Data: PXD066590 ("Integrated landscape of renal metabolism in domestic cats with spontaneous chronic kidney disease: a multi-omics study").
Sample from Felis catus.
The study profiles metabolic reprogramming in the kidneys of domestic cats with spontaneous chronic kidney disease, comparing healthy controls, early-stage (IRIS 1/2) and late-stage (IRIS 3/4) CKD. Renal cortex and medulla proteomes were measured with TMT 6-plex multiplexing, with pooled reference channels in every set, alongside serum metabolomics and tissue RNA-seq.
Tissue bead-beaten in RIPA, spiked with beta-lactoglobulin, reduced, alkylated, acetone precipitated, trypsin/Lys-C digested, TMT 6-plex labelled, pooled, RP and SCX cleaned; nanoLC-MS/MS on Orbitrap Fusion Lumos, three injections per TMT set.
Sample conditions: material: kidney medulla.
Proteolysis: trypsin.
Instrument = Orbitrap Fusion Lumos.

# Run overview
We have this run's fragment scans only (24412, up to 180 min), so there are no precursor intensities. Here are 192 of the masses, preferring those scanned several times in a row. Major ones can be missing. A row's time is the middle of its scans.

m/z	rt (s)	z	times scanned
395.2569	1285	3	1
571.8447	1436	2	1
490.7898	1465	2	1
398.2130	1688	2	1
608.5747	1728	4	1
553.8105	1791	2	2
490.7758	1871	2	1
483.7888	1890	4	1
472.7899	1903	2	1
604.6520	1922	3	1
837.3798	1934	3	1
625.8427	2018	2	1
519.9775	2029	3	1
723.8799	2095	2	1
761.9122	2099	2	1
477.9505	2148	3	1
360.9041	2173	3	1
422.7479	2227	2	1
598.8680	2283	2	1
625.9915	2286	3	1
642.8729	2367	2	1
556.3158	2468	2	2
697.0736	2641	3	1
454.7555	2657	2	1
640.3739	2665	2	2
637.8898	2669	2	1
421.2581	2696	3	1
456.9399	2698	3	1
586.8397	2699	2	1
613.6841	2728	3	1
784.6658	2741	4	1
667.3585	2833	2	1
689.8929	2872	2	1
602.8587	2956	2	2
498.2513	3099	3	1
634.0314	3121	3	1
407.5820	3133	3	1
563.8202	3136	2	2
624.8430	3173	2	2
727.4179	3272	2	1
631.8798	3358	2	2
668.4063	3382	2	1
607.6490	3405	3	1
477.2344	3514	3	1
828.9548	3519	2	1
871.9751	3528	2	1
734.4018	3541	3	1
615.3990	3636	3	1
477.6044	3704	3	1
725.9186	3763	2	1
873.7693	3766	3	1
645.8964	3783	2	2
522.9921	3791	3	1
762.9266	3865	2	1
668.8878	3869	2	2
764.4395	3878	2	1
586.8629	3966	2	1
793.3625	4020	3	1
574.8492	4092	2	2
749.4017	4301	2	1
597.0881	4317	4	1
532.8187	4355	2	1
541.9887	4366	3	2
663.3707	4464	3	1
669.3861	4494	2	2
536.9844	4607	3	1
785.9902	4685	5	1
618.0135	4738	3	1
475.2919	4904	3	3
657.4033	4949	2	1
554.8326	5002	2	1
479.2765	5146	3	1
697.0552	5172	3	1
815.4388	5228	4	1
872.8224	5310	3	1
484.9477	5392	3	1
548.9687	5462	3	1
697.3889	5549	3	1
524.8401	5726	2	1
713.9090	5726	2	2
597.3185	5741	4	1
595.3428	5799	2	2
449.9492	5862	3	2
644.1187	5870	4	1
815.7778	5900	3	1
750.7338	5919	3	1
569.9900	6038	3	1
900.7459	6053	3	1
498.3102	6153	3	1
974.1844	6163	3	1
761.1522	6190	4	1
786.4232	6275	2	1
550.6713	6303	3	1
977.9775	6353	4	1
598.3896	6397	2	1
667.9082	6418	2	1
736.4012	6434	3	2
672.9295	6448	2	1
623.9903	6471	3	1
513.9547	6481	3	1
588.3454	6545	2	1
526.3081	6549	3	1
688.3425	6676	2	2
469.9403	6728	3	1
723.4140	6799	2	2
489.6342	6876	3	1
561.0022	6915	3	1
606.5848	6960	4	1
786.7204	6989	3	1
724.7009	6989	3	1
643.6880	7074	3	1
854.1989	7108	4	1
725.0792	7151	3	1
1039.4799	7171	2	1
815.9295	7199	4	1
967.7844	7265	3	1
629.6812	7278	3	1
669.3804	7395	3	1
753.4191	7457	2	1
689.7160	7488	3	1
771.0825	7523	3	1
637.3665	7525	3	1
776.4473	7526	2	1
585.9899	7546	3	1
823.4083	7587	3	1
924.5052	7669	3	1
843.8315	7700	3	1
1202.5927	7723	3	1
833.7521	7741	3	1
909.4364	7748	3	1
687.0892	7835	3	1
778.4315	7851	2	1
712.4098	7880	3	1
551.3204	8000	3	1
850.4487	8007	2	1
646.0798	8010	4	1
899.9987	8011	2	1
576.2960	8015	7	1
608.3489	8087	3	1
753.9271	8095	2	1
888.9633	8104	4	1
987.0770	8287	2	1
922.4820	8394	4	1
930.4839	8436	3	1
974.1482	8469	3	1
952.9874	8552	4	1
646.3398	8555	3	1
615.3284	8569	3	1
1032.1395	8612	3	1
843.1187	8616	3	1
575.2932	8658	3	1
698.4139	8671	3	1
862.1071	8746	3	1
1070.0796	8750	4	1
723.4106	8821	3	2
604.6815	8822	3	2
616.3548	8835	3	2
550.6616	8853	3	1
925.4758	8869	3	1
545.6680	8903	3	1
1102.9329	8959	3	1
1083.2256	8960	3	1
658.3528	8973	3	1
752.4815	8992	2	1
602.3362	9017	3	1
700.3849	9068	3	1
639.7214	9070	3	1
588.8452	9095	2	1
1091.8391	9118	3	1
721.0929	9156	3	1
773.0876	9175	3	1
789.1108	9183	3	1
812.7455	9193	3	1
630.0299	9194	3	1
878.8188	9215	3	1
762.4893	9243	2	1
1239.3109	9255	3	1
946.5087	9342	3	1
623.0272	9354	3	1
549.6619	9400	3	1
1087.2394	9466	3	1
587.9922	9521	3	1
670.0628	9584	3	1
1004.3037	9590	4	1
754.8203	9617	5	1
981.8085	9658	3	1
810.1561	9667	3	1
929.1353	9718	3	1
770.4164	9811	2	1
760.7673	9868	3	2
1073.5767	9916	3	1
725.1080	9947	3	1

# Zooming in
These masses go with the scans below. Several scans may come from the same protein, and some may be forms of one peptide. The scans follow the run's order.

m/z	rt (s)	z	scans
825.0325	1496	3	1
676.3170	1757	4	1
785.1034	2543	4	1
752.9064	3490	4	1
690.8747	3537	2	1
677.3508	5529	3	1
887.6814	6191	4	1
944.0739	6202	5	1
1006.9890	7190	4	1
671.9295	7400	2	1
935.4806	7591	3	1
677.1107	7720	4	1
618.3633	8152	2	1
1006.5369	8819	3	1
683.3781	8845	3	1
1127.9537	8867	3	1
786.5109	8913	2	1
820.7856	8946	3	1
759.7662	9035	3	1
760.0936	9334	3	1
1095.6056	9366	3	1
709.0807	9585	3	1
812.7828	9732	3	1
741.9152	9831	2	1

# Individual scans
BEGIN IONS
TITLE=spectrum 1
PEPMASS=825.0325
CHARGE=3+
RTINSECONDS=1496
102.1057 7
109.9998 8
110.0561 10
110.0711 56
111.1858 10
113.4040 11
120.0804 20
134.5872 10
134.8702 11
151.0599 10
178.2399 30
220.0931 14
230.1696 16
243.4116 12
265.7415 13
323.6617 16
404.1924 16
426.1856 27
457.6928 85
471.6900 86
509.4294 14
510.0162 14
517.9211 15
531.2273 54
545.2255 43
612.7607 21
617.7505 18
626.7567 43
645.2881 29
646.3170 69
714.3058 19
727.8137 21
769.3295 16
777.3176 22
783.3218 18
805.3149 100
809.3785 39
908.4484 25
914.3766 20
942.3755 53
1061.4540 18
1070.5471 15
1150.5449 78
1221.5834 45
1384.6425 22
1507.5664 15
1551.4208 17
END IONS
Fragment annotation: y6 at 646.3170 | y6^2 at 323.6617 | y7 +Y at 809.3785 | y8 +V at 908.4484 | y11 +GGQ at 1150.5449 | y12 +A at 1221.5834 | y13 +Y at 1384.6425 | b5 at 645.2881 | b6 +C(cam) at 805.3149 | b7 +H at 942.3755 | b7^2 at 471.6900 | b8^2 +F at 545.2255 | b9^2 +Y at 626.7567 | b13^2 at 783.3218 | b9-H2O^2 at 617.7505 | a6 at 777.3176 | a7 at 914.3766 | Imm-H at 110.0711 | Imm-F at 120.0804
Leading candidate: TREEEC(cam)HFYAGGQVYPGETSR (prob. 0.90)
Protein: thioredoxin-dependent peroxiredoxin (PRDX4, A0ABI7W0Z5)

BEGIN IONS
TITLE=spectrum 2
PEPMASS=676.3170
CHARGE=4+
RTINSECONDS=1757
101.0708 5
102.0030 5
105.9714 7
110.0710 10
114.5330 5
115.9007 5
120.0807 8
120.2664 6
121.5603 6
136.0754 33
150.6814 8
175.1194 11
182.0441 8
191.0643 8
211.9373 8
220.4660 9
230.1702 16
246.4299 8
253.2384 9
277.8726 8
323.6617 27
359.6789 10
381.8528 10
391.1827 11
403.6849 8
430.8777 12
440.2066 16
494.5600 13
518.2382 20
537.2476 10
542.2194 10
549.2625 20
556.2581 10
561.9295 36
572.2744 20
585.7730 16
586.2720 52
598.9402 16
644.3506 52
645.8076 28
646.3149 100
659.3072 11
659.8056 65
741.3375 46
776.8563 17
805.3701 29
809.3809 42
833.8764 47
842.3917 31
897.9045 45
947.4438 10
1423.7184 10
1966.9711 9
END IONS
Relative to scan 1, the neutral mass is about 229.16 Da heavier. The peaks in common include that scan's y6, y6^2 and y7. Shifted by that mass, divided by the ion's charge: that scan's b7^2 to 586.2720, b8^2 to 659.8056, b9^2 to 741.3375, b13^2 to 897.9045.
Fragment annotation: y1 +R at 175.1194 | y5 at 549.2625 | y6 +P at 646.3149 | y6^2 at 323.6617 | y7 +Y at 809.3809 | b7^2 at 586.2720 | b7^3 at 391.1827 | b8^2 +F at 659.8056 | b8^3 at 440.2066 | b9^2 +Y at 741.3375 | b9^3 at 494.5600 | b10^2 +A at 776.8563 | b10^3 at 518.2382 | b11^2 +G at 805.3701 | b11^3 at 537.2476 | b12^2 +G at 833.8764 | b12^3 at 556.2581 | b13^2 +Q at 897.9045 | b13^3 at 598.9402 | b14^2 +V at 947.4438 | Imm-Q at 101.0708 | Imm-H at 110.0710 | Imm-F at 120.0807 | Imm-Y at 136.0754 | intact tag at 230.1702
Leading candidate: (tmt)-TREEEC(cam)HFYAGGQVYPGETSR (prob. 0.99)
Protein: thioredoxin-dependent peroxiredoxin (PRDX4, A0ABI7W0Z5)

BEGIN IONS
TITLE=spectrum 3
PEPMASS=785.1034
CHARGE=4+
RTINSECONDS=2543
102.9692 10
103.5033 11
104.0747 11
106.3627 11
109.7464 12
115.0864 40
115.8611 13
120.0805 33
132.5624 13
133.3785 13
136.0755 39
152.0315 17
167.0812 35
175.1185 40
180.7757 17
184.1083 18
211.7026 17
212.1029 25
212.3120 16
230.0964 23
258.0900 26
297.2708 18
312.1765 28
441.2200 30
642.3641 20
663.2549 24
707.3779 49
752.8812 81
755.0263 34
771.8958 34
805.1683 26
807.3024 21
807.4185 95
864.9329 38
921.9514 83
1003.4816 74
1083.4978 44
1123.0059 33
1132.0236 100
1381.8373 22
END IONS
Fragment annotation: nothing assigned
Leading candidate: no confident match

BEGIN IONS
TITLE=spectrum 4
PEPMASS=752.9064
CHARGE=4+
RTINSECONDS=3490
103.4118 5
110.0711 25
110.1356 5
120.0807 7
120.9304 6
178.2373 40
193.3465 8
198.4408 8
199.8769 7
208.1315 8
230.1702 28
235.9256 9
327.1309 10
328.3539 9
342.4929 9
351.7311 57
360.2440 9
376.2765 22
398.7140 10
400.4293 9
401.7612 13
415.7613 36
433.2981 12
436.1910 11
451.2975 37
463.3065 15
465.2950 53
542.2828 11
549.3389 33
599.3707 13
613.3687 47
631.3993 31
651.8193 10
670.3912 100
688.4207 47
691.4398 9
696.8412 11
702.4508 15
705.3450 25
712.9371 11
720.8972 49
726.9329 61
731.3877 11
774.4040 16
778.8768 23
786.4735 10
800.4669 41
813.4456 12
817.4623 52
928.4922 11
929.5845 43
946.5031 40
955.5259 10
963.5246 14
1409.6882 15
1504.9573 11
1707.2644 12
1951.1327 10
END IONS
Fragment annotation: y1 +K(tmt) at 376.2765 | y2 +S at 463.3065 | y4 +PA at 631.3993 | y5 +G at 688.4207 | y6 +E at 817.4623 | y7 +E at 946.5031 | y8^2 +H at 542.2828 | y11 +PDN at 1409.6882 | y11^2 at 705.3450 | y12^2 +F at 778.8768 | b2 +(tmt)-K(tmt)D at 702.4508 | b2^2 at 351.7311 | b3^2 +Q at 415.7613 | b4 +V at 929.5845 | b4^2 at 465.2950 | b6^2 +PA at 549.3389 | b7^2 +Q at 613.3687 | b8^2 +N at 670.3912 | b9^2 +I at 726.9329 | b10^2 +F at 800.4669 | b13^2 +PDN at 963.5246 | b15^3 +HE at 731.3877 | b16^3 +E at 774.4040 | y7-H2O at 928.4922 | y11-NH3^2 at 696.8412 | internal PDN at 327.1309 | Imm-H at 110.0711 | Imm-F at 120.0807 | intact tag at 230.1702
Leading candidate: (tmt)-K(tmt)DQVPAQNIFPDNHEEGPASK(tmt) (prob. 0.99)
Protein: X-ray repair cross-complementing protein 5 (XRCC5, A0ABI7YKN4)

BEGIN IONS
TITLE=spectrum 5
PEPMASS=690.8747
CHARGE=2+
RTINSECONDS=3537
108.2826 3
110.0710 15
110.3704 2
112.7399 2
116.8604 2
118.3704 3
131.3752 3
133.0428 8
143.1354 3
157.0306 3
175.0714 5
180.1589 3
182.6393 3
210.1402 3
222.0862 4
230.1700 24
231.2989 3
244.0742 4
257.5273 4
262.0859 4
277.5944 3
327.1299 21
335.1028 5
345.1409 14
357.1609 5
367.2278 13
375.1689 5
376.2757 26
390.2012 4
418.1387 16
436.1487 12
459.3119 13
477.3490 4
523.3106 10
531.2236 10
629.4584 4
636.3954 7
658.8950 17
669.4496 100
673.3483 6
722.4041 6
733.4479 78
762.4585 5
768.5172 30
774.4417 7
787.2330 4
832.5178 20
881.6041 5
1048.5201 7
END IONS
Fragment annotation: y1 +K(tmt) at 376.2757 | y2 +M(ox) at 523.3106 | y3 +L at 636.3954 | y4 +P at 733.4479 | y5 +V at 832.5178 | b2 +SS at 175.0714 | b3 +C(cam) at 335.1028 | b4 +T at 436.1487 | y2-CH4SO at 459.3119 | y4-CH4SO at 669.4496 | y5-CH4SO at 768.5172 | y6-CH4SO at 881.6041 | b4-H2O at 418.1387 | b5-H2O at 531.2236 | internal C(cam)TI-H2O at 357.1609 | internal C(cam)TI at 375.1689 | Imm-C(cam) at 133.0428 | intact tag at 230.1700
Leading candidate: SSC(cam)TIVPLM(ox)K(tmt) (prob. 0.99)
Protein: Fatty acid synthase (FASN, A0ABI7YDG3)

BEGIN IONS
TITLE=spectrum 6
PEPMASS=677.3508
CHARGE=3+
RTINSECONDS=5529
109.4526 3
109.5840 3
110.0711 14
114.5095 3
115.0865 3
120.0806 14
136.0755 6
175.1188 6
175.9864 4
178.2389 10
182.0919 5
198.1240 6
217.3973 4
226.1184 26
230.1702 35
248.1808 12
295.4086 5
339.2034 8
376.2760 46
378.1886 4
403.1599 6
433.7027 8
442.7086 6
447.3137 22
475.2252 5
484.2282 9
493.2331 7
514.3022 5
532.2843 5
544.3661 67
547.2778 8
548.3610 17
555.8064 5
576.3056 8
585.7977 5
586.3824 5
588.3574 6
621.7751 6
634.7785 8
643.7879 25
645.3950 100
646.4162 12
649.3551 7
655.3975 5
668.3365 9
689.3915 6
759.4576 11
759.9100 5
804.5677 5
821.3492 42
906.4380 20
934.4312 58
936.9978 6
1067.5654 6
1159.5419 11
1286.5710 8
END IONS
Fragment annotation: y1 +K(tmt) at 376.2760 | y2 +A at 447.3137 | y3 +T at 548.3610 | b3 +(tmt)-WDH at 668.3365 | b4^2 +S at 378.1886 | b5^2 +Q(deam) at 442.7086 | b6^2 +T at 493.2331 | b8 +WD at 1286.5710 | b8^2 at 643.7879 | b5-H2O^2 at 433.7027 | b6-H2O^2 at 484.2282 | b8-H2O^2 at 634.7785 | internal TWD at 403.1599 | Imm-H at 110.0711 | intact tag at 230.1702
Leading candidate: (tmt)-WDHSQ(deam)TWDVPTAK(tmt) (prob. 0.98)
Protein: Fatty acid synthase (FASN, A0ABI7YDG3)

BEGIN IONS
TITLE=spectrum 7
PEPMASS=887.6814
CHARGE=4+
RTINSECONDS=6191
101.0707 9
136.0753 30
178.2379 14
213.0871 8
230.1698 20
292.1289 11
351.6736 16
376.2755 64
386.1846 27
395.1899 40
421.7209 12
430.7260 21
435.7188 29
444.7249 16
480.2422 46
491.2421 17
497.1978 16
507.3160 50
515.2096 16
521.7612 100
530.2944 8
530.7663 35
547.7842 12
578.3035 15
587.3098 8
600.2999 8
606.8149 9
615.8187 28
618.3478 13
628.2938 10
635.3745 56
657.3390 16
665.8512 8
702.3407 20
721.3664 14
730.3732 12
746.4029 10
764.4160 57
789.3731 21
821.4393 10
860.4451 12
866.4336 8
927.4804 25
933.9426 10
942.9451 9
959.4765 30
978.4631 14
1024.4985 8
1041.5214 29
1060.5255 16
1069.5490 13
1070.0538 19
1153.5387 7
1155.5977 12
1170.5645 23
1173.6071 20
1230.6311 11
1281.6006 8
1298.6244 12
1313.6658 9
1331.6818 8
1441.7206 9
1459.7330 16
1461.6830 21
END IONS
Fragment annotation: y1 +K(tmt) at 376.2755 | y2 +M at 507.3160 | y3 +Q at 635.3745 | y4 +E at 764.4160 | y5 +Y at 927.4804 | y6 +N at 1041.5214 | y7 +E at 1170.5645 | y8 +Q at 1298.6244 | y9 +Y at 1461.6830 | b2 +(tmt)-YH at 530.2944 | b3 +G at 587.3098 | b4 +D at 702.3407 | b4^2 at 351.6736 | b5 +S at 789.3731 | b5^2 at 395.1899 | b6^2 +V at 444.7249 | b7 +A at 959.4765 | b7^2 at 480.2422 | b8 +T at 1060.5255 | b8^2 at 530.7663 | b9 +L at 1173.6071 | b10 +G at 1230.6311 | b10^2 at 615.8187 | b11 +T at 1331.6818 | b12 +Q at 1459.7330 | b12^2 at 730.3732 | y3-NH3 at 618.3478 | y4-H2O at 746.4029 | y6-NH3 at 1024.4985 | y7-NH3 at 1153.5387 | y8-NH3 at 1281.6006 | b5-H2O^2 at 386.1846 | b6-H2O^2 at 435.7188 | b8-H2O^2 at 521.7612 | b9-H2O at 1155.5977 | b9-H2O^2 at 578.3035 | b10-H2O^2 at 606.8149 | b11-H2O at 1313.6658 | b11-H2O^2 at 657.3390 | b12-H2O at 1441.7206 | b12-H2O^2 at 721.3664 | b17-H2O^2 at 942.9451 | b18-H2O^2 at 978.4631 | internal PD at 213.0871 | internal YQ at 292.1289 | internal PDSGSA at 515.2096 | Imm-Q at 101.0707 | Imm-Y at 136.0753 | intact tag at 230.1698
Leading candidate: (tmt)-YHGDSVATLGTQPDSGSAIYQENYEQMK(tmt) (prob. 0.99)
Protein: methylcrotonoyl-CoA carboxylase (MCCC2, A0ABI8ABF5)

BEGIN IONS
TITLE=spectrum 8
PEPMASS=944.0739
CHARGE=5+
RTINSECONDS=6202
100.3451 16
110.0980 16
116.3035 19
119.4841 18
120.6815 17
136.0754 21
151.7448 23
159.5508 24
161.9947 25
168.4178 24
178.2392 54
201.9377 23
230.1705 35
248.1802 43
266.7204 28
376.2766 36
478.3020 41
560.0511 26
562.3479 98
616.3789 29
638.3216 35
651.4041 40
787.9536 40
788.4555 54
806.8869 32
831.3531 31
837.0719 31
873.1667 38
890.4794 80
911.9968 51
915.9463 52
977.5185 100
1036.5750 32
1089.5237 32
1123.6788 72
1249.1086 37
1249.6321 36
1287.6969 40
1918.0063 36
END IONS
Fragment annotation: y1 +K(tmt) at 376.2766 | y4 +GAF at 651.4041 | y5 +H at 788.4555 | y7 +TF at 1036.5750 | y14^2 at 915.9463 | b5^2 at 478.3020 | b7 +PA at 1123.6788 | b7^2 at 562.3479 | b11^2 at 787.9536 | b14^2 +YTD at 977.5185 | Imm-Y at 136.0754 | intact tag at 230.1705
Leading candidate: (tmt)-AK(tmt)PEAPAPPEQYTDPSGSAVSTTGSGDTEQTYTFHGAFK(tmt) as its M+1 isotope (prob. 0.60)
Protein: Transmembrane protein 72 (TMEM72, A0ABI7WY76), if the peptide is right

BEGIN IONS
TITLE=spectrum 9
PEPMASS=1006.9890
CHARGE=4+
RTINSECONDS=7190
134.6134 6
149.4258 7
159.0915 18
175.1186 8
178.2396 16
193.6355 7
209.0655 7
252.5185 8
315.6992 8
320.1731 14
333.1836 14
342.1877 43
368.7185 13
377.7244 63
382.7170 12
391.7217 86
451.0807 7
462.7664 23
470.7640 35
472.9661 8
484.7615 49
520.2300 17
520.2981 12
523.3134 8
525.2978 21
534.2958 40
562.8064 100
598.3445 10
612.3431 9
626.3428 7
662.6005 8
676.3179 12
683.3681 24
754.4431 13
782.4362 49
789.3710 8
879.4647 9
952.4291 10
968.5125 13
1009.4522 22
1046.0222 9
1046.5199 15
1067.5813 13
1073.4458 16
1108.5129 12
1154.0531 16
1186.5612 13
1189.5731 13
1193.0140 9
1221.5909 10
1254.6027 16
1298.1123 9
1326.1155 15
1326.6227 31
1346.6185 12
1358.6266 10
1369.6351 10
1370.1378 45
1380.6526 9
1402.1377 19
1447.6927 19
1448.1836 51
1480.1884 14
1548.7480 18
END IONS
Fragment annotation: y1 +R at 175.1186 | y4 +GC(cam)Q at 520.2300 | y9 at 1073.4458 | b3 +(tmt)-GTH at 525.2978 | b4 +T at 626.3428 | b5 +G at 683.3681 | b5^2 at 342.1877 | b6 +V at 782.4362 | b6^2 at 391.7217 | b7 +W at 968.5125 | b7^2 at 484.7615 | b8 +V at 1067.5813 | b8^2 at 534.2958 | b9^2 +G at 562.8064 | b10^2 +V at 612.3431 | y7-CH4SO at 789.3710 | y8-CH4SO at 952.4291 | y9-CH4SO at 1009.4522 | y12-NH3 at 1369.6351 | y14-CH4SO at 1548.7480 | b5-H2O^2 at 333.1836 | b6-H2O^2 at 382.7170 | a6 at 754.4431 | Imm-W at 159.0915
Leading candidate: (tmt)-GTHTGVWVGVSGSEASEALSRDPETLVGYSM(ox)VGC(cam)QR (prob. 0.90)
Protein: Fatty acid synthase (FASN, A0ABI7YDG3)

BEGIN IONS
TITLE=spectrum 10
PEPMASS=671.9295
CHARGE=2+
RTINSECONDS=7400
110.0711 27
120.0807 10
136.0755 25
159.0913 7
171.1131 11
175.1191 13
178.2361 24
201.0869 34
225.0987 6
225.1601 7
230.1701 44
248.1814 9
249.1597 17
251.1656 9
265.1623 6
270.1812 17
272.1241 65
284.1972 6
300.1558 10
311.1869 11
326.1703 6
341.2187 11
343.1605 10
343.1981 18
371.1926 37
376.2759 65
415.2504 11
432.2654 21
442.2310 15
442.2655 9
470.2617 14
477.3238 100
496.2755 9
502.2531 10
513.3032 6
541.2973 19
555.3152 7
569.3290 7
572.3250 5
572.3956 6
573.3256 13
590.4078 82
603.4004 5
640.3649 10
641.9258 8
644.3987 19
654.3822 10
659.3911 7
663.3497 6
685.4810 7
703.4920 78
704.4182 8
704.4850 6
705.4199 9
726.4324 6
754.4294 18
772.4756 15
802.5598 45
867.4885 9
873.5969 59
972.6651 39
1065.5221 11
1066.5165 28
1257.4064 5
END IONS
Fragment annotation: y1 +K(tmt) at 376.2759 | y2 +T at 477.3238 | y3 +L at 590.4078 | y4 +L at 703.4920 | y5 +V at 802.5598 | y6 +A at 873.5969 | y7 +V at 972.6651 | b2 +AE at 201.0869 | b3 +A at 272.1241 | b4 +V at 371.1926 | b5 +V at 470.2617 | b6 +A at 541.2973 | b7 +V at 640.3649 | y3-H2O at 572.3956 | y4-H2O at 685.4810 | a4 at 343.1981 | a5 at 442.2655 | a6 at 513.3032 | internal AV at 171.1131 | internal AVV at 270.1812 | internal AVL at 284.1972 | internal EAV at 300.1558 | internal AVVA at 341.2187 | intact tag at 230.1701
Leading candidate: AEAVVAVLLTK(tmt) (prob. 0.99)
Protein: Fatty acid synthase (FASN, A0ABI7YDG3)

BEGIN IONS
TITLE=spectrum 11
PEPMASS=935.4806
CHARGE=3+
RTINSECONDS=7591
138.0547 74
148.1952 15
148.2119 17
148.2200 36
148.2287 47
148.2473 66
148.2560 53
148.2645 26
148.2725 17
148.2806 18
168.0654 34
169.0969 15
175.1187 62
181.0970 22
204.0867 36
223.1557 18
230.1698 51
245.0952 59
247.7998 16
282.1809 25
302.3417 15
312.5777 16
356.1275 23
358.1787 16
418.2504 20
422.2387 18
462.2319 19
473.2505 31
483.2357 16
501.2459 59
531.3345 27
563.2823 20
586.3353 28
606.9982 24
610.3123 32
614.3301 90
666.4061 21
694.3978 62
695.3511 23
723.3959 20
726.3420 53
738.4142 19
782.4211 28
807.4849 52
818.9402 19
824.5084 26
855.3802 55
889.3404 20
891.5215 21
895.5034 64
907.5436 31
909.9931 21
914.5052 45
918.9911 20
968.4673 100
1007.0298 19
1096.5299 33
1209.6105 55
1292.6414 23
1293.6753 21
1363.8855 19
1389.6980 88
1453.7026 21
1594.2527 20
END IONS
Fragment annotation: y1 +R at 175.1187 | y4 +ATD at 462.2319 | y5 +T at 563.2823 | y6 +Y at 726.3420 | y7 +E at 855.3802 | y8 +L at 968.4673 | y9 +Q at 1096.5299 | y10 +L at 1209.6105 | y12 +PM(ox) at 1453.7026 | b4 at 501.2459 | b5 +I at 614.3301 | b7 +PA at 782.4211 | b8 +L at 895.5034 | b16^2 at 918.9911 | y11-CH4SO at 1292.6414 | y12-CH4SO at 1389.6980 | b4-H2O at 483.2357 | b16-H2O^2 at 909.9931 | a4 at 473.2505 | a5 at 586.3353 | internal IPA at 282.1809 | internal PM(ox)L at 358.1787
Leading candidate: LYSHIPALLNTQPM(ox)LQLEYTATDR (prob. 0.95)
Protein: Fatty acid synthase (FASN, A0ABI7YDG3)

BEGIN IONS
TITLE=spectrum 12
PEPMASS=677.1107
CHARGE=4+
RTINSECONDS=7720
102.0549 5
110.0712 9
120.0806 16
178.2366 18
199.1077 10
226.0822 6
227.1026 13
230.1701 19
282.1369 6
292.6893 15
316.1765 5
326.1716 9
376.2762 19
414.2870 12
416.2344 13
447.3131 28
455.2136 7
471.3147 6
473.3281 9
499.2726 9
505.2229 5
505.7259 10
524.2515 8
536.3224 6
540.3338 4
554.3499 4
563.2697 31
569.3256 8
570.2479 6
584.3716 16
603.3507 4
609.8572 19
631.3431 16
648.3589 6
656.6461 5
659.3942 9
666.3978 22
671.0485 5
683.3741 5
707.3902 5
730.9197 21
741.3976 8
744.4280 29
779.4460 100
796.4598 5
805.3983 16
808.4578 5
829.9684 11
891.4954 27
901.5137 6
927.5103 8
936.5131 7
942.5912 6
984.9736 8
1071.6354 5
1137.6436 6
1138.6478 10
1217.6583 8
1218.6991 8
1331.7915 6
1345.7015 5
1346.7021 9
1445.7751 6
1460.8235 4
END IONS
Fragment annotation: y1 +K(tmt) at 376.2762 | y2 +P at 473.3281 | y5^2 +VVR at 414.2870 | y6 +D at 942.5912 | y7 +E at 1071.6354 | y7^2 at 536.3224 | y8 +F at 1218.6991 | y8^2 at 609.8572 | y9 +L at 1331.7915 | y9^2 at 666.3978 | y10 +E at 1460.8235 | y10^2 at 730.9197 | y11^2 +P at 779.4460 | y12^2 +T at 829.9684 | b2 +(tmt)-DA at 416.2344 | b3 +M(ox) at 563.2697 | b5 +LE at 805.3983 | b3-CH4SO at 499.2726 | b5-CH4SO at 741.3976 | internal TP at 199.1077 | internal PE at 227.1026 | Imm-E at 102.0549 | Imm-F at 120.0806 | intact tag at 230.1701
Leading candidate: (tmt)-DAM(ox)LENQTPELFEDVVRPK(tmt) (prob. 0.99)
Protein: Fatty acid synthase (FASN, A0ABI7YDG3)

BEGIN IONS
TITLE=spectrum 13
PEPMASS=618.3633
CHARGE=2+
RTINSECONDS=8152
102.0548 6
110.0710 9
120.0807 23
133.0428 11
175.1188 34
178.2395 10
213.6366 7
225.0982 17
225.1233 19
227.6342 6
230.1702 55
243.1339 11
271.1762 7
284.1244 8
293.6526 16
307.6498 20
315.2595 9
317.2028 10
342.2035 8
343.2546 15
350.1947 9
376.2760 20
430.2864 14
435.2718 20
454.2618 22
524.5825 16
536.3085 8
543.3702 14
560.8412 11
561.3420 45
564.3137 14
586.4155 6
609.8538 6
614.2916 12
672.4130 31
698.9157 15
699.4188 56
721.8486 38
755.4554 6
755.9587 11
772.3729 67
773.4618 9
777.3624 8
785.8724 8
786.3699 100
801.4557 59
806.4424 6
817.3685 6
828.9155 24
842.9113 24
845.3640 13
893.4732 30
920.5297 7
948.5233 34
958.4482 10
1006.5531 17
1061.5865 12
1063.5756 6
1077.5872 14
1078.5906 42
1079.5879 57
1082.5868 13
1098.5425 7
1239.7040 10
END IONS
Fragment annotation: y1 +R at 175.1188 | y3 +FI at 435.2718 | y4 +E at 564.3137 | y6 +LE at 806.4424 | y7 +S at 893.4732 | b1 +(tmt)-L at 343.2546 | b2 +S at 430.2864 | b3 +L at 543.3702 | b4 +E at 672.4130 | b5 +E at 801.4557 | b6 +F at 948.5233 | y2-NH3 at 271.1762 | a1 at 315.2595 | a5 at 773.4618 | a6 at 920.5297 | p-NH3^2 at 609.8538 | Imm-E at 102.0548 | Imm-F at 120.0807 | intact tag at 230.1702
Leading candidate: (tmt)-LSLEEFIR (prob. 0.99)
Protein: Neurocalcin-delta (NCALD, A0ABI7Z0N1)

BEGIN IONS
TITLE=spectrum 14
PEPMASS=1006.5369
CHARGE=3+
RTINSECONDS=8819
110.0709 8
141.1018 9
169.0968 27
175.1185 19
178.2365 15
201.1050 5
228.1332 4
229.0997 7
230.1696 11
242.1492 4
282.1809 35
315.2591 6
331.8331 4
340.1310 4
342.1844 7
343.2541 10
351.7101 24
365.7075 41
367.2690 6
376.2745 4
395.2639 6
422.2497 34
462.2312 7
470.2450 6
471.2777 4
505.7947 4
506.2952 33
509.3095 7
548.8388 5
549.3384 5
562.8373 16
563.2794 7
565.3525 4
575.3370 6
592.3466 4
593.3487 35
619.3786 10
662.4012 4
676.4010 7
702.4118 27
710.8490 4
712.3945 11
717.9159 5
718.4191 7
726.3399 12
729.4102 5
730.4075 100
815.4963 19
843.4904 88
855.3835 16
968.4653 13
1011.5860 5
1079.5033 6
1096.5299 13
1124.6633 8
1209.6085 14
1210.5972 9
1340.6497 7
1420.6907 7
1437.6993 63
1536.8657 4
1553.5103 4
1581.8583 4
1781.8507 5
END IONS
Against scan 11, the neutral mass is about 213.17 Da heavier. Recurring here: that scan's y1, y4, y5, y6, y7, y8, y9 and y10.
Fragment annotation: y1 +R at 175.1185 | y4 +ATD at 462.2312 | y5 +T at 563.2794 | y6 +Y at 726.3399 | y7 +E at 855.3835 | y8 +L at 968.4653 | y9 +Q at 1096.5299 | y10 +L at 1209.6085 | y11 +M at 1340.6497 | y12 +P at 1437.6993 | b1 +(tmt)-L at 343.2541 | b3 +YS at 593.3487 | b4 +H at 730.4075 | b4^2 at 365.7075 | b5 +I at 843.4904 | b5^2 at 422.2497 | b7 +PA at 1011.5860 | b7^2 at 506.2952 | b8 +L at 1124.6633 | b8^2 at 562.8373 | b9^2 +L at 619.3786 | b10^2 +N at 676.4010 | y9-NH3 at 1079.5033 | y12-NH3 at 1420.6907 | y12-NH3^2 at 710.8490 | b3-H2O at 575.3370 | b4-H2O at 712.3945 | b11-H2O^2 at 717.9159 | a1 at 315.2591 | a3 at 565.3525 | a4 at 702.4118 | a5 at 815.4963 | internal PA-CO at 141.1018 | internal PA at 169.0968 | internal PM-CO at 201.1050 | internal LN at 228.1332 | internal PM at 229.0997 | internal LQ at 242.1492 | internal IPA at 282.1809 | internal PML at 342.1844 | internal IPAL at 395.2639 | internal QPML at 470.2450 | internal PALLN at 509.3095 | Imm-H at 110.0709 | intact tag at 230.1696 | b11-H2O^2 isotope at 718.4191
Leading candidate: (tmt)-LYSHIPALLNTQPMLQLEYTATDR (prob. 0.99)
Protein: Fatty acid synthase (FASN, A0ABI7YDG3)

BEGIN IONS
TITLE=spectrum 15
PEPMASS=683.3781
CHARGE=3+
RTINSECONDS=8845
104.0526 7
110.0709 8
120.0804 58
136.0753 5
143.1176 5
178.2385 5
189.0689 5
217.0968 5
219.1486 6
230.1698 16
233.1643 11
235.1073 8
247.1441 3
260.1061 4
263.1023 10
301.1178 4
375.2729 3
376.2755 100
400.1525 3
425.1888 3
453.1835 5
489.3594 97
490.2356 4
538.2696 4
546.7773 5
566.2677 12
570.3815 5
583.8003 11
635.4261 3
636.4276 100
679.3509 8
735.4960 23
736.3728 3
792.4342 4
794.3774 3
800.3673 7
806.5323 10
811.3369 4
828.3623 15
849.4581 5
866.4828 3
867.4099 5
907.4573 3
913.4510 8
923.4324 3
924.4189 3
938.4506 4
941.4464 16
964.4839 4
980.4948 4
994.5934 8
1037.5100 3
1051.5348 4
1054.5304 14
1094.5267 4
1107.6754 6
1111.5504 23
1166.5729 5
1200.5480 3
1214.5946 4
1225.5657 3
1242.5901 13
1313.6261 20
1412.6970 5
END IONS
Fragment annotation: y1 +K(tmt) at 376.2755 | y2 +L at 489.3594 | y3 +F at 636.4276 | y4 +V at 735.4960 | y5 +A at 806.5323 | y7 +GM at 994.5934 | y8 +L at 1107.6754 | b2 +FD at 263.1023 | b7 at 828.3623 | b8 +L at 941.4464 | b9 +L at 1054.5304 | b10 +G at 1111.5504 | b11 +M at 1242.5901 | b12 +A at 1313.6261 | b13 +V at 1412.6970 | b7-NH3 at 811.3369 | b8-H2O at 923.4324 | b8-NH3 at 924.4189 | b9-NH3 at 1037.5100 | b10-NH3 at 1094.5267 | b11-NH3 at 1225.5657 | a2 at 235.1073 | a7 at 800.3673 | a8 at 913.4510 | a11 at 1214.5946 | internal GM at 189.0689 | internal VF-CO at 219.1486 | internal VF at 247.1441 | internal GMA at 260.1061 | internal SNNH at 453.1835 | Imm-M at 104.0526 | Imm-H at 110.0709 | Imm-F at 120.0804 | intact tag at 230.1698
Leading candidate: FDLSNNHLLGMAVFLK(tmt) (prob. 0.99)
Protein: Fatty acid synthase (FASN, A0ABI7YDG3)

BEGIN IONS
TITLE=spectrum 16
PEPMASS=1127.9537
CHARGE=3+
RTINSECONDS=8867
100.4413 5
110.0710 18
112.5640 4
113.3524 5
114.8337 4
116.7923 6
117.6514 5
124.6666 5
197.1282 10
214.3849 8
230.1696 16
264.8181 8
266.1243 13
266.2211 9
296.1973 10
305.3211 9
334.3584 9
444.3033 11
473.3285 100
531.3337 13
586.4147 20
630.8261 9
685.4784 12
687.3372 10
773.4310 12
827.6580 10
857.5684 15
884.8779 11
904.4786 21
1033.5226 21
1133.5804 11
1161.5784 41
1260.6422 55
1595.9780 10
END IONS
Fragment annotation: y2 +PK(tmt) at 473.3285 | y3 +L at 586.4147 | y4 +V at 685.4784 | y6 +AT at 857.5684 | b2 +(tmt)-TL at 444.3033 | b3 +S at 531.3337 | b5 +QN at 773.4310 | b6 +M at 904.4786 | b7 +E at 1033.5226 | b8 +Q at 1161.5784 | b9 +V at 1260.6422 | a8 at 1133.5804 | internal VP at 197.1282 | internal HQ at 266.1243 | internal VPV at 296.1973 | internal PVVFED at 687.3372 | Imm-H at 110.0710 | intact tag at 230.1696
Leading candidate: (tmt)-TLSQNMEQVPVVFEDVTLHQATVLPK(tmt) (prob. 0.90)
Protein: Fatty acid synthase (FASN, A0ABI7YDG3)

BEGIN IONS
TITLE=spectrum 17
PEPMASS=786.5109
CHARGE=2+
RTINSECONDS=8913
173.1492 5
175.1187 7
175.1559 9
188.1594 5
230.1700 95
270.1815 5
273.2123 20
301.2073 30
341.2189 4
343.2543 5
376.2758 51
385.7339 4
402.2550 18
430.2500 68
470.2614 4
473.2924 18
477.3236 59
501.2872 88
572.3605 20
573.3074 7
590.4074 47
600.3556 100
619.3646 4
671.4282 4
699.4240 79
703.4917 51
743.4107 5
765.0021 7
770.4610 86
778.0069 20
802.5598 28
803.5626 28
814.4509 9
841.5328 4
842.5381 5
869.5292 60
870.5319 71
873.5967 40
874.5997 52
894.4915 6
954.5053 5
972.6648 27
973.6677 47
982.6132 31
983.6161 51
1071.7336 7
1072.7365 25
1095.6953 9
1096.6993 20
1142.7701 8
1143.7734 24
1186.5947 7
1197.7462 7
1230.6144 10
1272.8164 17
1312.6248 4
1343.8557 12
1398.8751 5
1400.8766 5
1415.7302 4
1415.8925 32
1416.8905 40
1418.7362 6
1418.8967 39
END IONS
Against scan 10, this peptide measures about 229.16 Da heavier. Recurring here: scan 10's y1, y2, y3, y4, y5, y6 and y7. Moved by the same mass: that scan's b2 to 430.2500, b3 to 501.2872, b4 to 600.3556, b5 to 699.4240, b6 to 770.4610.
Fragment annotation: y1 +K(tmt) at 376.2758 | y2 +T at 477.3236 | y3 +L at 590.4074 | y4 +L at 703.4917 | y5 +V at 802.5598 | y6 +A at 873.5967 | y7 +V at 972.6648 | y8 +V at 1071.7336 | y9 +A at 1142.7701 | b1 +(tmt)-A at 301.2073 | b2 +E at 430.2500 | b3 +A at 501.2872 | b4 +V at 600.3556 | b5 +V at 699.4240 | b6 +A at 770.4610 | b7 +V at 869.5292 | b8 +L at 982.6132 | b9 +L at 1095.6953 | a1 at 273.2123 | a2 at 402.2550 | a3 at 473.2924 | a4 at 572.3605 | a5 at 671.4282 | a7 at 841.5328 | internal AVV at 270.1815 | internal AVVA at 341.2189 | intact tag at 230.1700 | y5 isotope at 803.5626
Leading candidate: (tmt)-AEAVVAVLLTK(tmt) (prob. 0.99)
Protein: Fatty acid synthase (FASN, A0ABI7YDG3)

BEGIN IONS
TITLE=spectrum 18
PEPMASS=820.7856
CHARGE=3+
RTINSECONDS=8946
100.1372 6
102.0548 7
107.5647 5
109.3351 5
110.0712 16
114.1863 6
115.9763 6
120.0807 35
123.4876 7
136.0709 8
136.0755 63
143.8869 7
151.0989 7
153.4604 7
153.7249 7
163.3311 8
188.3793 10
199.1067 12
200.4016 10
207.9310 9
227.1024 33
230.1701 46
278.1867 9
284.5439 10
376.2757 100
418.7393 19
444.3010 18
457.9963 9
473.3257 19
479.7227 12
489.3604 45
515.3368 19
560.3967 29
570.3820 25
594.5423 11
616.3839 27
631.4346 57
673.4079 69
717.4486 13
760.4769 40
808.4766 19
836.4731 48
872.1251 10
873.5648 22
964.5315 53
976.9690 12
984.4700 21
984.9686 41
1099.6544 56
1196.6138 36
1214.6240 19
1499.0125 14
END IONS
Fragment annotation: y1 +K(tmt) at 376.2757 | y2 +L at 489.3604 | y3 +A at 560.3967 | y4 +A at 631.4346 | y5 +E at 760.4769 | y6 +L at 873.5648 | y8 +PE at 1099.6544 | b2 +(tmt)-TL at 444.3010 | b3 +A at 515.3368 | b4 +T at 616.3839 | b5 +G at 673.4079 | b6 +Y at 836.4731 | b7 +Q at 964.5315 | b9 +YS at 1214.6240 | b9-H2O at 1196.6138 | a6 at 808.4766 | internal PE-CO at 199.1067 | internal PE at 227.1024 | Imm-E at 102.0548 | Imm-F at 120.0807 | Imm-Y at 136.0755 | intact tag at 230.1701
Leading candidate: (tmt)-TLATGYQYSFPELEAALK(tmt) (prob. 0.99)
Protein: Short chain dehydrogenase/reductase family 39U member 1 (SDR39U1, A0ABI7Y8B1)

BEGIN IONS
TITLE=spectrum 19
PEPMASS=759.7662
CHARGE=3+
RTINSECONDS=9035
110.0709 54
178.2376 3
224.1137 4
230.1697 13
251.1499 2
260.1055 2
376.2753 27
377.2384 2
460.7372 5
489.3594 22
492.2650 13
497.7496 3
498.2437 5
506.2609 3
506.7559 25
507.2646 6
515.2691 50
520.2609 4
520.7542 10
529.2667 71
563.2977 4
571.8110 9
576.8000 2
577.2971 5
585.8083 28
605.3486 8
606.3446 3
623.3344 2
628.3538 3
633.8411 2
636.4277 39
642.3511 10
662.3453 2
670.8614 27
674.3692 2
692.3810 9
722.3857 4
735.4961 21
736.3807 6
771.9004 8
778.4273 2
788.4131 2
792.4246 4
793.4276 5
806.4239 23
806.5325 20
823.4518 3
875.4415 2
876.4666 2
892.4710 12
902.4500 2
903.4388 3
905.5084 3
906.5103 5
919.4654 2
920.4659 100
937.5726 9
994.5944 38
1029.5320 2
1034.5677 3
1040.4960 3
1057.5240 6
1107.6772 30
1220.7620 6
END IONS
Relative to scan 15, this peptide measures about 229.16 Da heavier. The peaks in common include scan 15's y1, y2, y3, y4, y5, y7 and y8. Shifted by that mass: that scan's b2 to 492.2650, b7 to 1057.5240.
Fragment annotation: y1 +K(tmt) at 376.2753 | y2 +L at 489.3594 | y3 +F at 636.4277 | y4 +V at 735.4961 | y5 +A at 806.5325 | y6 +M at 937.5726 | y7 +G at 994.5944 | y8 +L at 1107.6772 | y9 +L at 1220.7620 | b1 +(tmt)-F at 377.2384 | b2 +D at 492.2650 | b3 +L at 605.3486 | b4 +S at 692.3810 | b5 +N at 806.4239 | b6 +N at 920.4659 | b7 +H at 1057.5240 | b7^2 at 529.2667 | b8^2 +L at 585.8083 | b9^2 +L at 642.3511 | b10^2 +G at 670.8614 | b11^2 +M at 736.3807 | b12^2 +A at 771.9004 | b4-H2O at 674.3692 | b5-H2O at 788.4131 | b6-H2O at 902.4500 | b6-NH3 at 903.4388 | b7-NH3 at 1040.4960 | b7-H2O^2 at 520.2609 | b7-NH3^2 at 520.7542 | b8-H2O^2 at 576.8000 | b8-NH3^2 at 577.2971 | b9-NH3^2 at 633.8411 | b10-NH3^2 at 662.3453 | a5 at 778.4273 | a6 at 892.4710 | a7 at 1029.5320 | internal HL at 251.1499 | internal GMA at 260.1055 | Imm-H at 110.0709 | intact tag at 230.1697
Leading candidate: (tmt)-FDLSNNHLLGMAVFLK(tmt) (prob. 0.99)
Protein: Fatty acid synthase (FASN, A0ABI7YDG3)

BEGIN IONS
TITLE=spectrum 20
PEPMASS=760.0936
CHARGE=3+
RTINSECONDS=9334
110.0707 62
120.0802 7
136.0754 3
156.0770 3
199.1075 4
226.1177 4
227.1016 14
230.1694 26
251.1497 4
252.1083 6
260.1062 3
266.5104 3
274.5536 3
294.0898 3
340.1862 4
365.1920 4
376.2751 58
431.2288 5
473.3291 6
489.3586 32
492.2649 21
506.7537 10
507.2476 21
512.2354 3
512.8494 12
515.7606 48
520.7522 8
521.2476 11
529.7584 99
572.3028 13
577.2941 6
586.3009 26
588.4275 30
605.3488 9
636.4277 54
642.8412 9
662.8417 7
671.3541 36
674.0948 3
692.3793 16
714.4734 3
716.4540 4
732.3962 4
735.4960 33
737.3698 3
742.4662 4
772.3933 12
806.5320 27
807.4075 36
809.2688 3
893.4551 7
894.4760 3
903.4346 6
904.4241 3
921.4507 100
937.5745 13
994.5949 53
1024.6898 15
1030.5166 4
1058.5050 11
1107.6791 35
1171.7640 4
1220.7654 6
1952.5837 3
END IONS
Relative to scan 19, this peptide measures about 0.98 Da heavier. Shared peaks include scan 19's y2, y3, y4, y5, y6, y7, y8 and y9. Shifted by that mass, divided by the ion's charge: scan 19's b5 to 807.4075, b6 to 921.4507, b7 to 1058.5050, b7^2 to 529.7584, b8^2 to 586.3009.
Fragment annotation: y1 +K(tmt) at 376.2751 | y2 +L at 489.3586 | y3 +F at 636.4277 | y4 +V at 735.4960 | y5 +A at 806.5320 | y6 +M at 937.5745 | y7 +G at 994.5949 | y8 +L at 1107.6791 | y9 +L at 1220.7654 | b2 +(tmt)-FD at 492.2649 | b3 +L at 605.3488 | b4 +S at 692.3793 | b5 +N(deam) at 807.4075 | b6 +N at 921.4507 | b7 +H at 1058.5050 | b7^2 at 529.7584 | b8^2 +L at 586.3009 | b9^2 +L at 642.8412 | b10^2 +G at 671.3541 | b12^2 +MA at 772.3933 | b6-H2O at 903.4346 | b6-NH3 at 904.4241 | b7-H2O^2 at 520.7522 | b7-NH3^2 at 521.2476 | b8-H2O^2 at 577.2941 | b10-NH3^2 at 662.8417 | a6 at 893.4551 | a7 at 1030.5166 | internal HL at 251.1497 | internal NH at 252.1083 | internal GMA at 260.1062 | internal NHL at 365.1920 | Imm-H at 110.0707 | Imm-F at 120.0802 | intact tag at 230.1694
Leading candidate: (tmt)-FDLSN(deam)NHLLGMAVFLK(tmt) (prob. 0.95)
Protein: Fatty acid synthase (FASN, A0ABI7YDG3)

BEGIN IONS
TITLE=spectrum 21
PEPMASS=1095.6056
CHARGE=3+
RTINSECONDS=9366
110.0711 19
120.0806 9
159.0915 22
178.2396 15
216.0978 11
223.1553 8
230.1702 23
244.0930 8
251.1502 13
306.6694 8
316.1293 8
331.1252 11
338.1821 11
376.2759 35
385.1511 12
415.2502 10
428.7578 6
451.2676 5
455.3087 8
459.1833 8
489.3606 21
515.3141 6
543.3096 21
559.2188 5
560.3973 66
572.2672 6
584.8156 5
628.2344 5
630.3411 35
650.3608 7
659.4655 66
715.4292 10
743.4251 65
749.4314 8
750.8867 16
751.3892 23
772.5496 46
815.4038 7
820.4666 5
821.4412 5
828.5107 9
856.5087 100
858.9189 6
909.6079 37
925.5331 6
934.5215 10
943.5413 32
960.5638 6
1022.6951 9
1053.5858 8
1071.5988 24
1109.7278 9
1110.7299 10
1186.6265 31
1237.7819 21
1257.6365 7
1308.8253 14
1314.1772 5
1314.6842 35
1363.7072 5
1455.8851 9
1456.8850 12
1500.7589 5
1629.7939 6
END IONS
Fragment annotation: y1 +K(tmt) at 376.2759 | y2 +L at 489.3606 | y3 +A at 560.3973 | y4 +V at 659.4655 | y5 +L at 772.5496 | y6 +H at 909.6079 | y6^2 at 455.3087 | y7 +L at 1022.6951 | y8 +S at 1109.7278 | y10 +GA at 1237.7819 | y11 +A at 1308.8253 | y12 +F at 1455.8851 | y14^2 +SL at 828.5107 | b2 +(tmt)-GQ at 415.2502 | b3 +Q at 543.3096 | b4 +S at 630.3411 | b5 +L at 743.4251 | b6 +L at 856.5087 | b7 +S at 943.5413 | b8 +Q at 1071.5988 | b9 +D at 1186.6265 | b10 +Q at 1314.6842 | b11 +W at 1500.7589 | b12 +E at 1629.7939 | b7-H2O at 925.5331 | b8-H2O at 1053.5858 | a3 at 515.3141 | a5 at 715.4292 | internal QS at 216.0978 | internal LH-CO at 223.1553 | internal QD at 244.0930 | internal LH at 251.1502 | internal WE at 316.1293 | internal SQD at 331.1252 | internal SLH at 338.1821 | internal SLHL at 451.2676 | internal SQDQ at 459.1833 | internal DQWE at 559.2188 | Imm-H at 110.0711 | Imm-F at 120.0806 | Imm-W at 159.0915 | intact tag at 230.1702 | y8 isotope at 1110.7299 | y12 isotope at 1456.8850
Leading candidate: (tmt)-GQQSLLSQDQWESLFAGASLHLVALK(tmt) (prob. 0.99)
Protein: Fatty acid synthase (FASN, A0ABI7YDG3)

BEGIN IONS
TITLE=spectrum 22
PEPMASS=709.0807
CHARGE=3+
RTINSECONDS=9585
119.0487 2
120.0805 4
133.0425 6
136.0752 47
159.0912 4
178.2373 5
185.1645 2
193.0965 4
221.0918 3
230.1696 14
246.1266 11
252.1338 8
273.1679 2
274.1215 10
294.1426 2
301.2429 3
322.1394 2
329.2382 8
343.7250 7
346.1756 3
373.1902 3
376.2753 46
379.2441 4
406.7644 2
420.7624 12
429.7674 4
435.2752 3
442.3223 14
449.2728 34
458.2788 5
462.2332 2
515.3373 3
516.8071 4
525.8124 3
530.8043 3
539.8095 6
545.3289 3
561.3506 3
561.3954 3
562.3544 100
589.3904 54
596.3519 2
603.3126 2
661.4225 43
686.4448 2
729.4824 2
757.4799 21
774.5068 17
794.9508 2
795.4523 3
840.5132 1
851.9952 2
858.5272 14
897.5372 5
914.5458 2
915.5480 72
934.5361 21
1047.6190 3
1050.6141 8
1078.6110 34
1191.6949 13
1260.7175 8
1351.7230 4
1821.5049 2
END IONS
Fragment annotation: y1 +K(tmt) at 376.2753 | y2 +W at 562.3544 | y3 +V at 661.4225 | y4 +L at 774.5068 | y5 +C(cam) at 934.5361 | y6 +L at 1047.6190 | b1 +(tmt)-V at 329.2382 | b2 +L at 442.3223 | b3 +F at 589.3904 | b4 +P at 686.4448 | b5 +A at 757.4799 | b6 +T at 858.5272 | b7 +G at 915.5480 | b8 +Y at 1078.6110 | b9 +L at 1191.6949 | b10 +C(cam) at 1351.7230 | y2-NH3 at 545.3289 | y2-NH3^2 at 273.1679 | y4-NH3^2 at 379.2441 | b6-H2O at 840.5132 | b7-H2O at 897.5372 | a1 at 301.2429 | a3 at 561.3954 | a5 at 729.4824 | a8 at 1050.6141 | internal GY-CO at 193.0965 | internal GY at 221.0918 | internal LC(cam)-CO at 246.1266 | internal LC(cam) at 274.1215 | internal TGY at 322.1394 | internal C(cam)LV at 373.1902 | internal PATGYL at 603.3126 | Imm-F at 120.0805 | Imm-C(cam) at 133.0425 | Imm-Y at 136.0752 | Imm-W at 159.0912 | intact tag at 230.1696
Leading candidate: (tmt)-VLFPATGYLC(cam)LVWK(tmt) (prob. 0.99)
Protein: Fatty acid synthase (FASN, A0ABI7YDG3)

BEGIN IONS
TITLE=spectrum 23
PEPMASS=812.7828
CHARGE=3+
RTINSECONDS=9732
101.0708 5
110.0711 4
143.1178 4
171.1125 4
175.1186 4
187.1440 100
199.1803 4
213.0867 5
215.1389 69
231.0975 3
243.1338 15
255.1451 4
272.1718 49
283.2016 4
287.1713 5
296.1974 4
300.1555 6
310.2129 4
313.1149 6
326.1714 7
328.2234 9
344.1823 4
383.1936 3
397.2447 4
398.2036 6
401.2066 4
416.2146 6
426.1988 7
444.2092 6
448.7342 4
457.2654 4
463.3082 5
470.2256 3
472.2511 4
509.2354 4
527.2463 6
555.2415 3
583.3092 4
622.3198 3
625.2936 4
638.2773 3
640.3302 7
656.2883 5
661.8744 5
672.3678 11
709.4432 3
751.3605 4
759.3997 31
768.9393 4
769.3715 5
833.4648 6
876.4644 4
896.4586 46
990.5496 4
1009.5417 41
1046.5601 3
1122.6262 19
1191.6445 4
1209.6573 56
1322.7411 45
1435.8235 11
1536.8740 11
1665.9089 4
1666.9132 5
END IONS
Fragment annotation: y1 +R at 175.1186 | y2 +P at 272.1718 | y4 +AE at 472.2511 | y6 +SL at 672.3678 | y7 +S at 759.3997 | y8 +H at 896.4586 | y8^2 at 448.7342 | y9 +I at 1009.5417 | y10 +I at 1122.6262 | y11 +S at 1209.6573 | y12 +L at 1322.7411 | y12^2 at 661.8744 | y13 +I at 1435.8235 | y14 +T at 1536.8740 | y14^2 at 768.9393 | y15 +E at 1665.9089 | y15^2 at 833.4648 | y19^2 at 990.5496 | b2 +TL at 215.1389 | b3 +L at 328.2234 | b4 +E at 457.2654 | y2-NH3 at 255.1451 | y11-H2O at 1191.6445 | b3-H2O at 310.2129 | b6-H2O at 583.3092 | b7-H2O at 640.3302 | a2 at 187.1440 | internal GL-CO at 143.1178 | internal GL at 171.1125 | internal ET-H2O at 213.0867 | internal ET at 231.0975 | internal LE at 243.1338 | internal LEG at 300.1555 | internal LET-H2O at 326.1714 | internal LET at 344.1823 | Imm-H at 110.0711 | y15 isotope at 1666.9132
Leading candidate: TLLEGSGLETILSIIHSSLAEPR (prob. 0.99)
Protein: Fatty acid synthase (FASN, A0ABI7YDG3)

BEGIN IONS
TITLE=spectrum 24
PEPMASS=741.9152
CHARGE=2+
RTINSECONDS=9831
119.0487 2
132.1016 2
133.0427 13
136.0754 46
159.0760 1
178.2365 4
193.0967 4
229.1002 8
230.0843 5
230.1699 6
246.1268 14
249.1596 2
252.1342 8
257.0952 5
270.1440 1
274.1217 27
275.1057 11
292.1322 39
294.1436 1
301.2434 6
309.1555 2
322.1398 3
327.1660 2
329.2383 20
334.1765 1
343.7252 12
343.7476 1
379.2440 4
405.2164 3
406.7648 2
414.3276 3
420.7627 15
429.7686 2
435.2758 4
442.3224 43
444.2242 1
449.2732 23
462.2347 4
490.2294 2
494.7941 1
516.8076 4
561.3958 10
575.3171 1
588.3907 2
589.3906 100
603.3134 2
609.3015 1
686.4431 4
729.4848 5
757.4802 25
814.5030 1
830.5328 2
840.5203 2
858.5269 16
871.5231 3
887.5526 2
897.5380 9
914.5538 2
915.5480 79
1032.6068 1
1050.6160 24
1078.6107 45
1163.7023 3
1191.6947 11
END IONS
Relative to scan 22, the neutral mass is about 642.40 Da lighter. Recurring here: scan 22's b2, b3, b4, b5, b6, b7, b8 and b9. Moved by the same mass: scan 22's y4 to 132.1016 (y1 here), y5 to 292.1322 (y2 here), y6 to 405.2164 (y3 here).
Fragment annotation: y1 +L at 132.1016 | y2 +C(cam) at 292.1322 | y3 +L at 405.2164 | b1 +(tmt)-V at 329.2383 | b2 +L at 442.3224 | b3 +F at 589.3906 | b4 +P at 686.4431 | b5 +A at 757.4802 | b6 +T at 858.5269 | b7 +G at 915.5480 | b8 +Y at 1078.6107 | b9 +L at 1191.6947 | y2-H2O at 274.1217 | b6-H2O at 840.5203 | b7-H2O at 897.5380 | a1 at 301.2434 | a2 at 414.3276 | a3 at 561.3958 | a5 at 729.4848 | a6 at 830.5328 | a7 at 887.5526 | a8 at 1050.6160 | a9 at 1163.7023 | internal TG at 159.0760 | internal PAT-H2O at 252.1342 | internal PAT at 270.1440 | internal TGY at 322.1398 | internal PATG at 327.1660 | internal GYL at 334.1765 | internal PATGY at 490.2294 | internal PATGYL at 603.3134 | Imm-C(cam) at 133.0427 | Imm-Y at 136.0754 | intact tag at 230.1699
Leading candidate: (tmt)-VLFPATGYLC(cam)L (prob. 0.99)
Protein: Fatty acid synthase (FASN, A0ABI7YDG3)

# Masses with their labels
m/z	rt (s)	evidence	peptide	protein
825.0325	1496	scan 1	TREEEC(cam)HFYAGGQVYPGETSR	PRDX4
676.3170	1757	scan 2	(tmt)-TREEEC(cam)HFYAGGQVYPGETSR	PRDX4
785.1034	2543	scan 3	unlabelled	-
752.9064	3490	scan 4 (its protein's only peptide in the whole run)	(tmt)-K(tmt)DQVPAQNIFPDNHEEGPASK(tmt)	XRCC5 (rests on one peptide)
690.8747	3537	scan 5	SSC(cam)TIVPLM(ox)K(tmt)	FASN
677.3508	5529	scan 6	(tmt)-WDHSQ(deam)TWDVPTAK(tmt)	FASN
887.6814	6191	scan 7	(tmt)-YHGDSVATLGTQPDSGSAIYQENYEQMK(tmt)	MCCC2
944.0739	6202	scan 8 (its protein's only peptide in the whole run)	(tmt)-AK(tmt)PEAPAPPEQYTDPSGSAVSTTGSGDTEQTYTFHGAFK(tmt) as its M+1 isotope (uncertain)	TMEM72, if the peptide is right (rests on one peptide)
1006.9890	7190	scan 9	(tmt)-GTHTGVWVGVSGSEASEALSRDPETLVGYSM(ox)VGC(cam)QR	FASN
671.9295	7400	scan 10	AEAVVAVLLTK(tmt)	FASN
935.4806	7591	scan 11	LYSHIPALLNTQPM(ox)LQLEYTATDR	FASN
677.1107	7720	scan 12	(tmt)-DAM(ox)LENQTPELFEDVVRPK(tmt)	FASN
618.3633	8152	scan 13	(tmt)-LSLEEFIR	NCALD
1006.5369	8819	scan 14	(tmt)-LYSHIPALLNTQPMLQLEYTATDR	FASN
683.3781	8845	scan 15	FDLSNNHLLGMAVFLK(tmt)	FASN
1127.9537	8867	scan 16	(tmt)-TLSQNMEQVPVVFEDVTLHQATVLPK(tmt)	FASN
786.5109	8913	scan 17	(tmt)-AEAVVAVLLTK(tmt)	FASN
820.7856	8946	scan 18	(tmt)-TLATGYQYSFPELEAALK(tmt)	SDR39U1
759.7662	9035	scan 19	(tmt)-FDLSNNHLLGMAVFLK(tmt)	FASN
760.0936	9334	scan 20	(tmt)-FDLSN(deam)NHLLGMAVFLK(tmt)	FASN
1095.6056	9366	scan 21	(tmt)-GQQSLLSQDQWESLFAGASLHLVALK(tmt)	FASN
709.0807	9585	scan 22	(tmt)-VLFPATGYLC(cam)LVWK(tmt)	FASN
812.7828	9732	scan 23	TLLEGSGLETILSIIHSSLAEPR	FASN
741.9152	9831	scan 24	(tmt)-VLFPATGYLC(cam)L	FASN

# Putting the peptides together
- Scans 5, 6, 9, 10, 11, 12, 14, 15, 16, 17, 19, 20, 21, 22, 23 and 24: 12 peptides of Fatty acid synthase (FASN, A0ABI7YDG3). These scans cover residues 255-290, 378-388, 930-939, 989-1001, 1038-1051, 1056-1081, 1407-1430, 1523-1548, 1927-1942, 2132-2150 and 2640-2662 of its 2668 residues.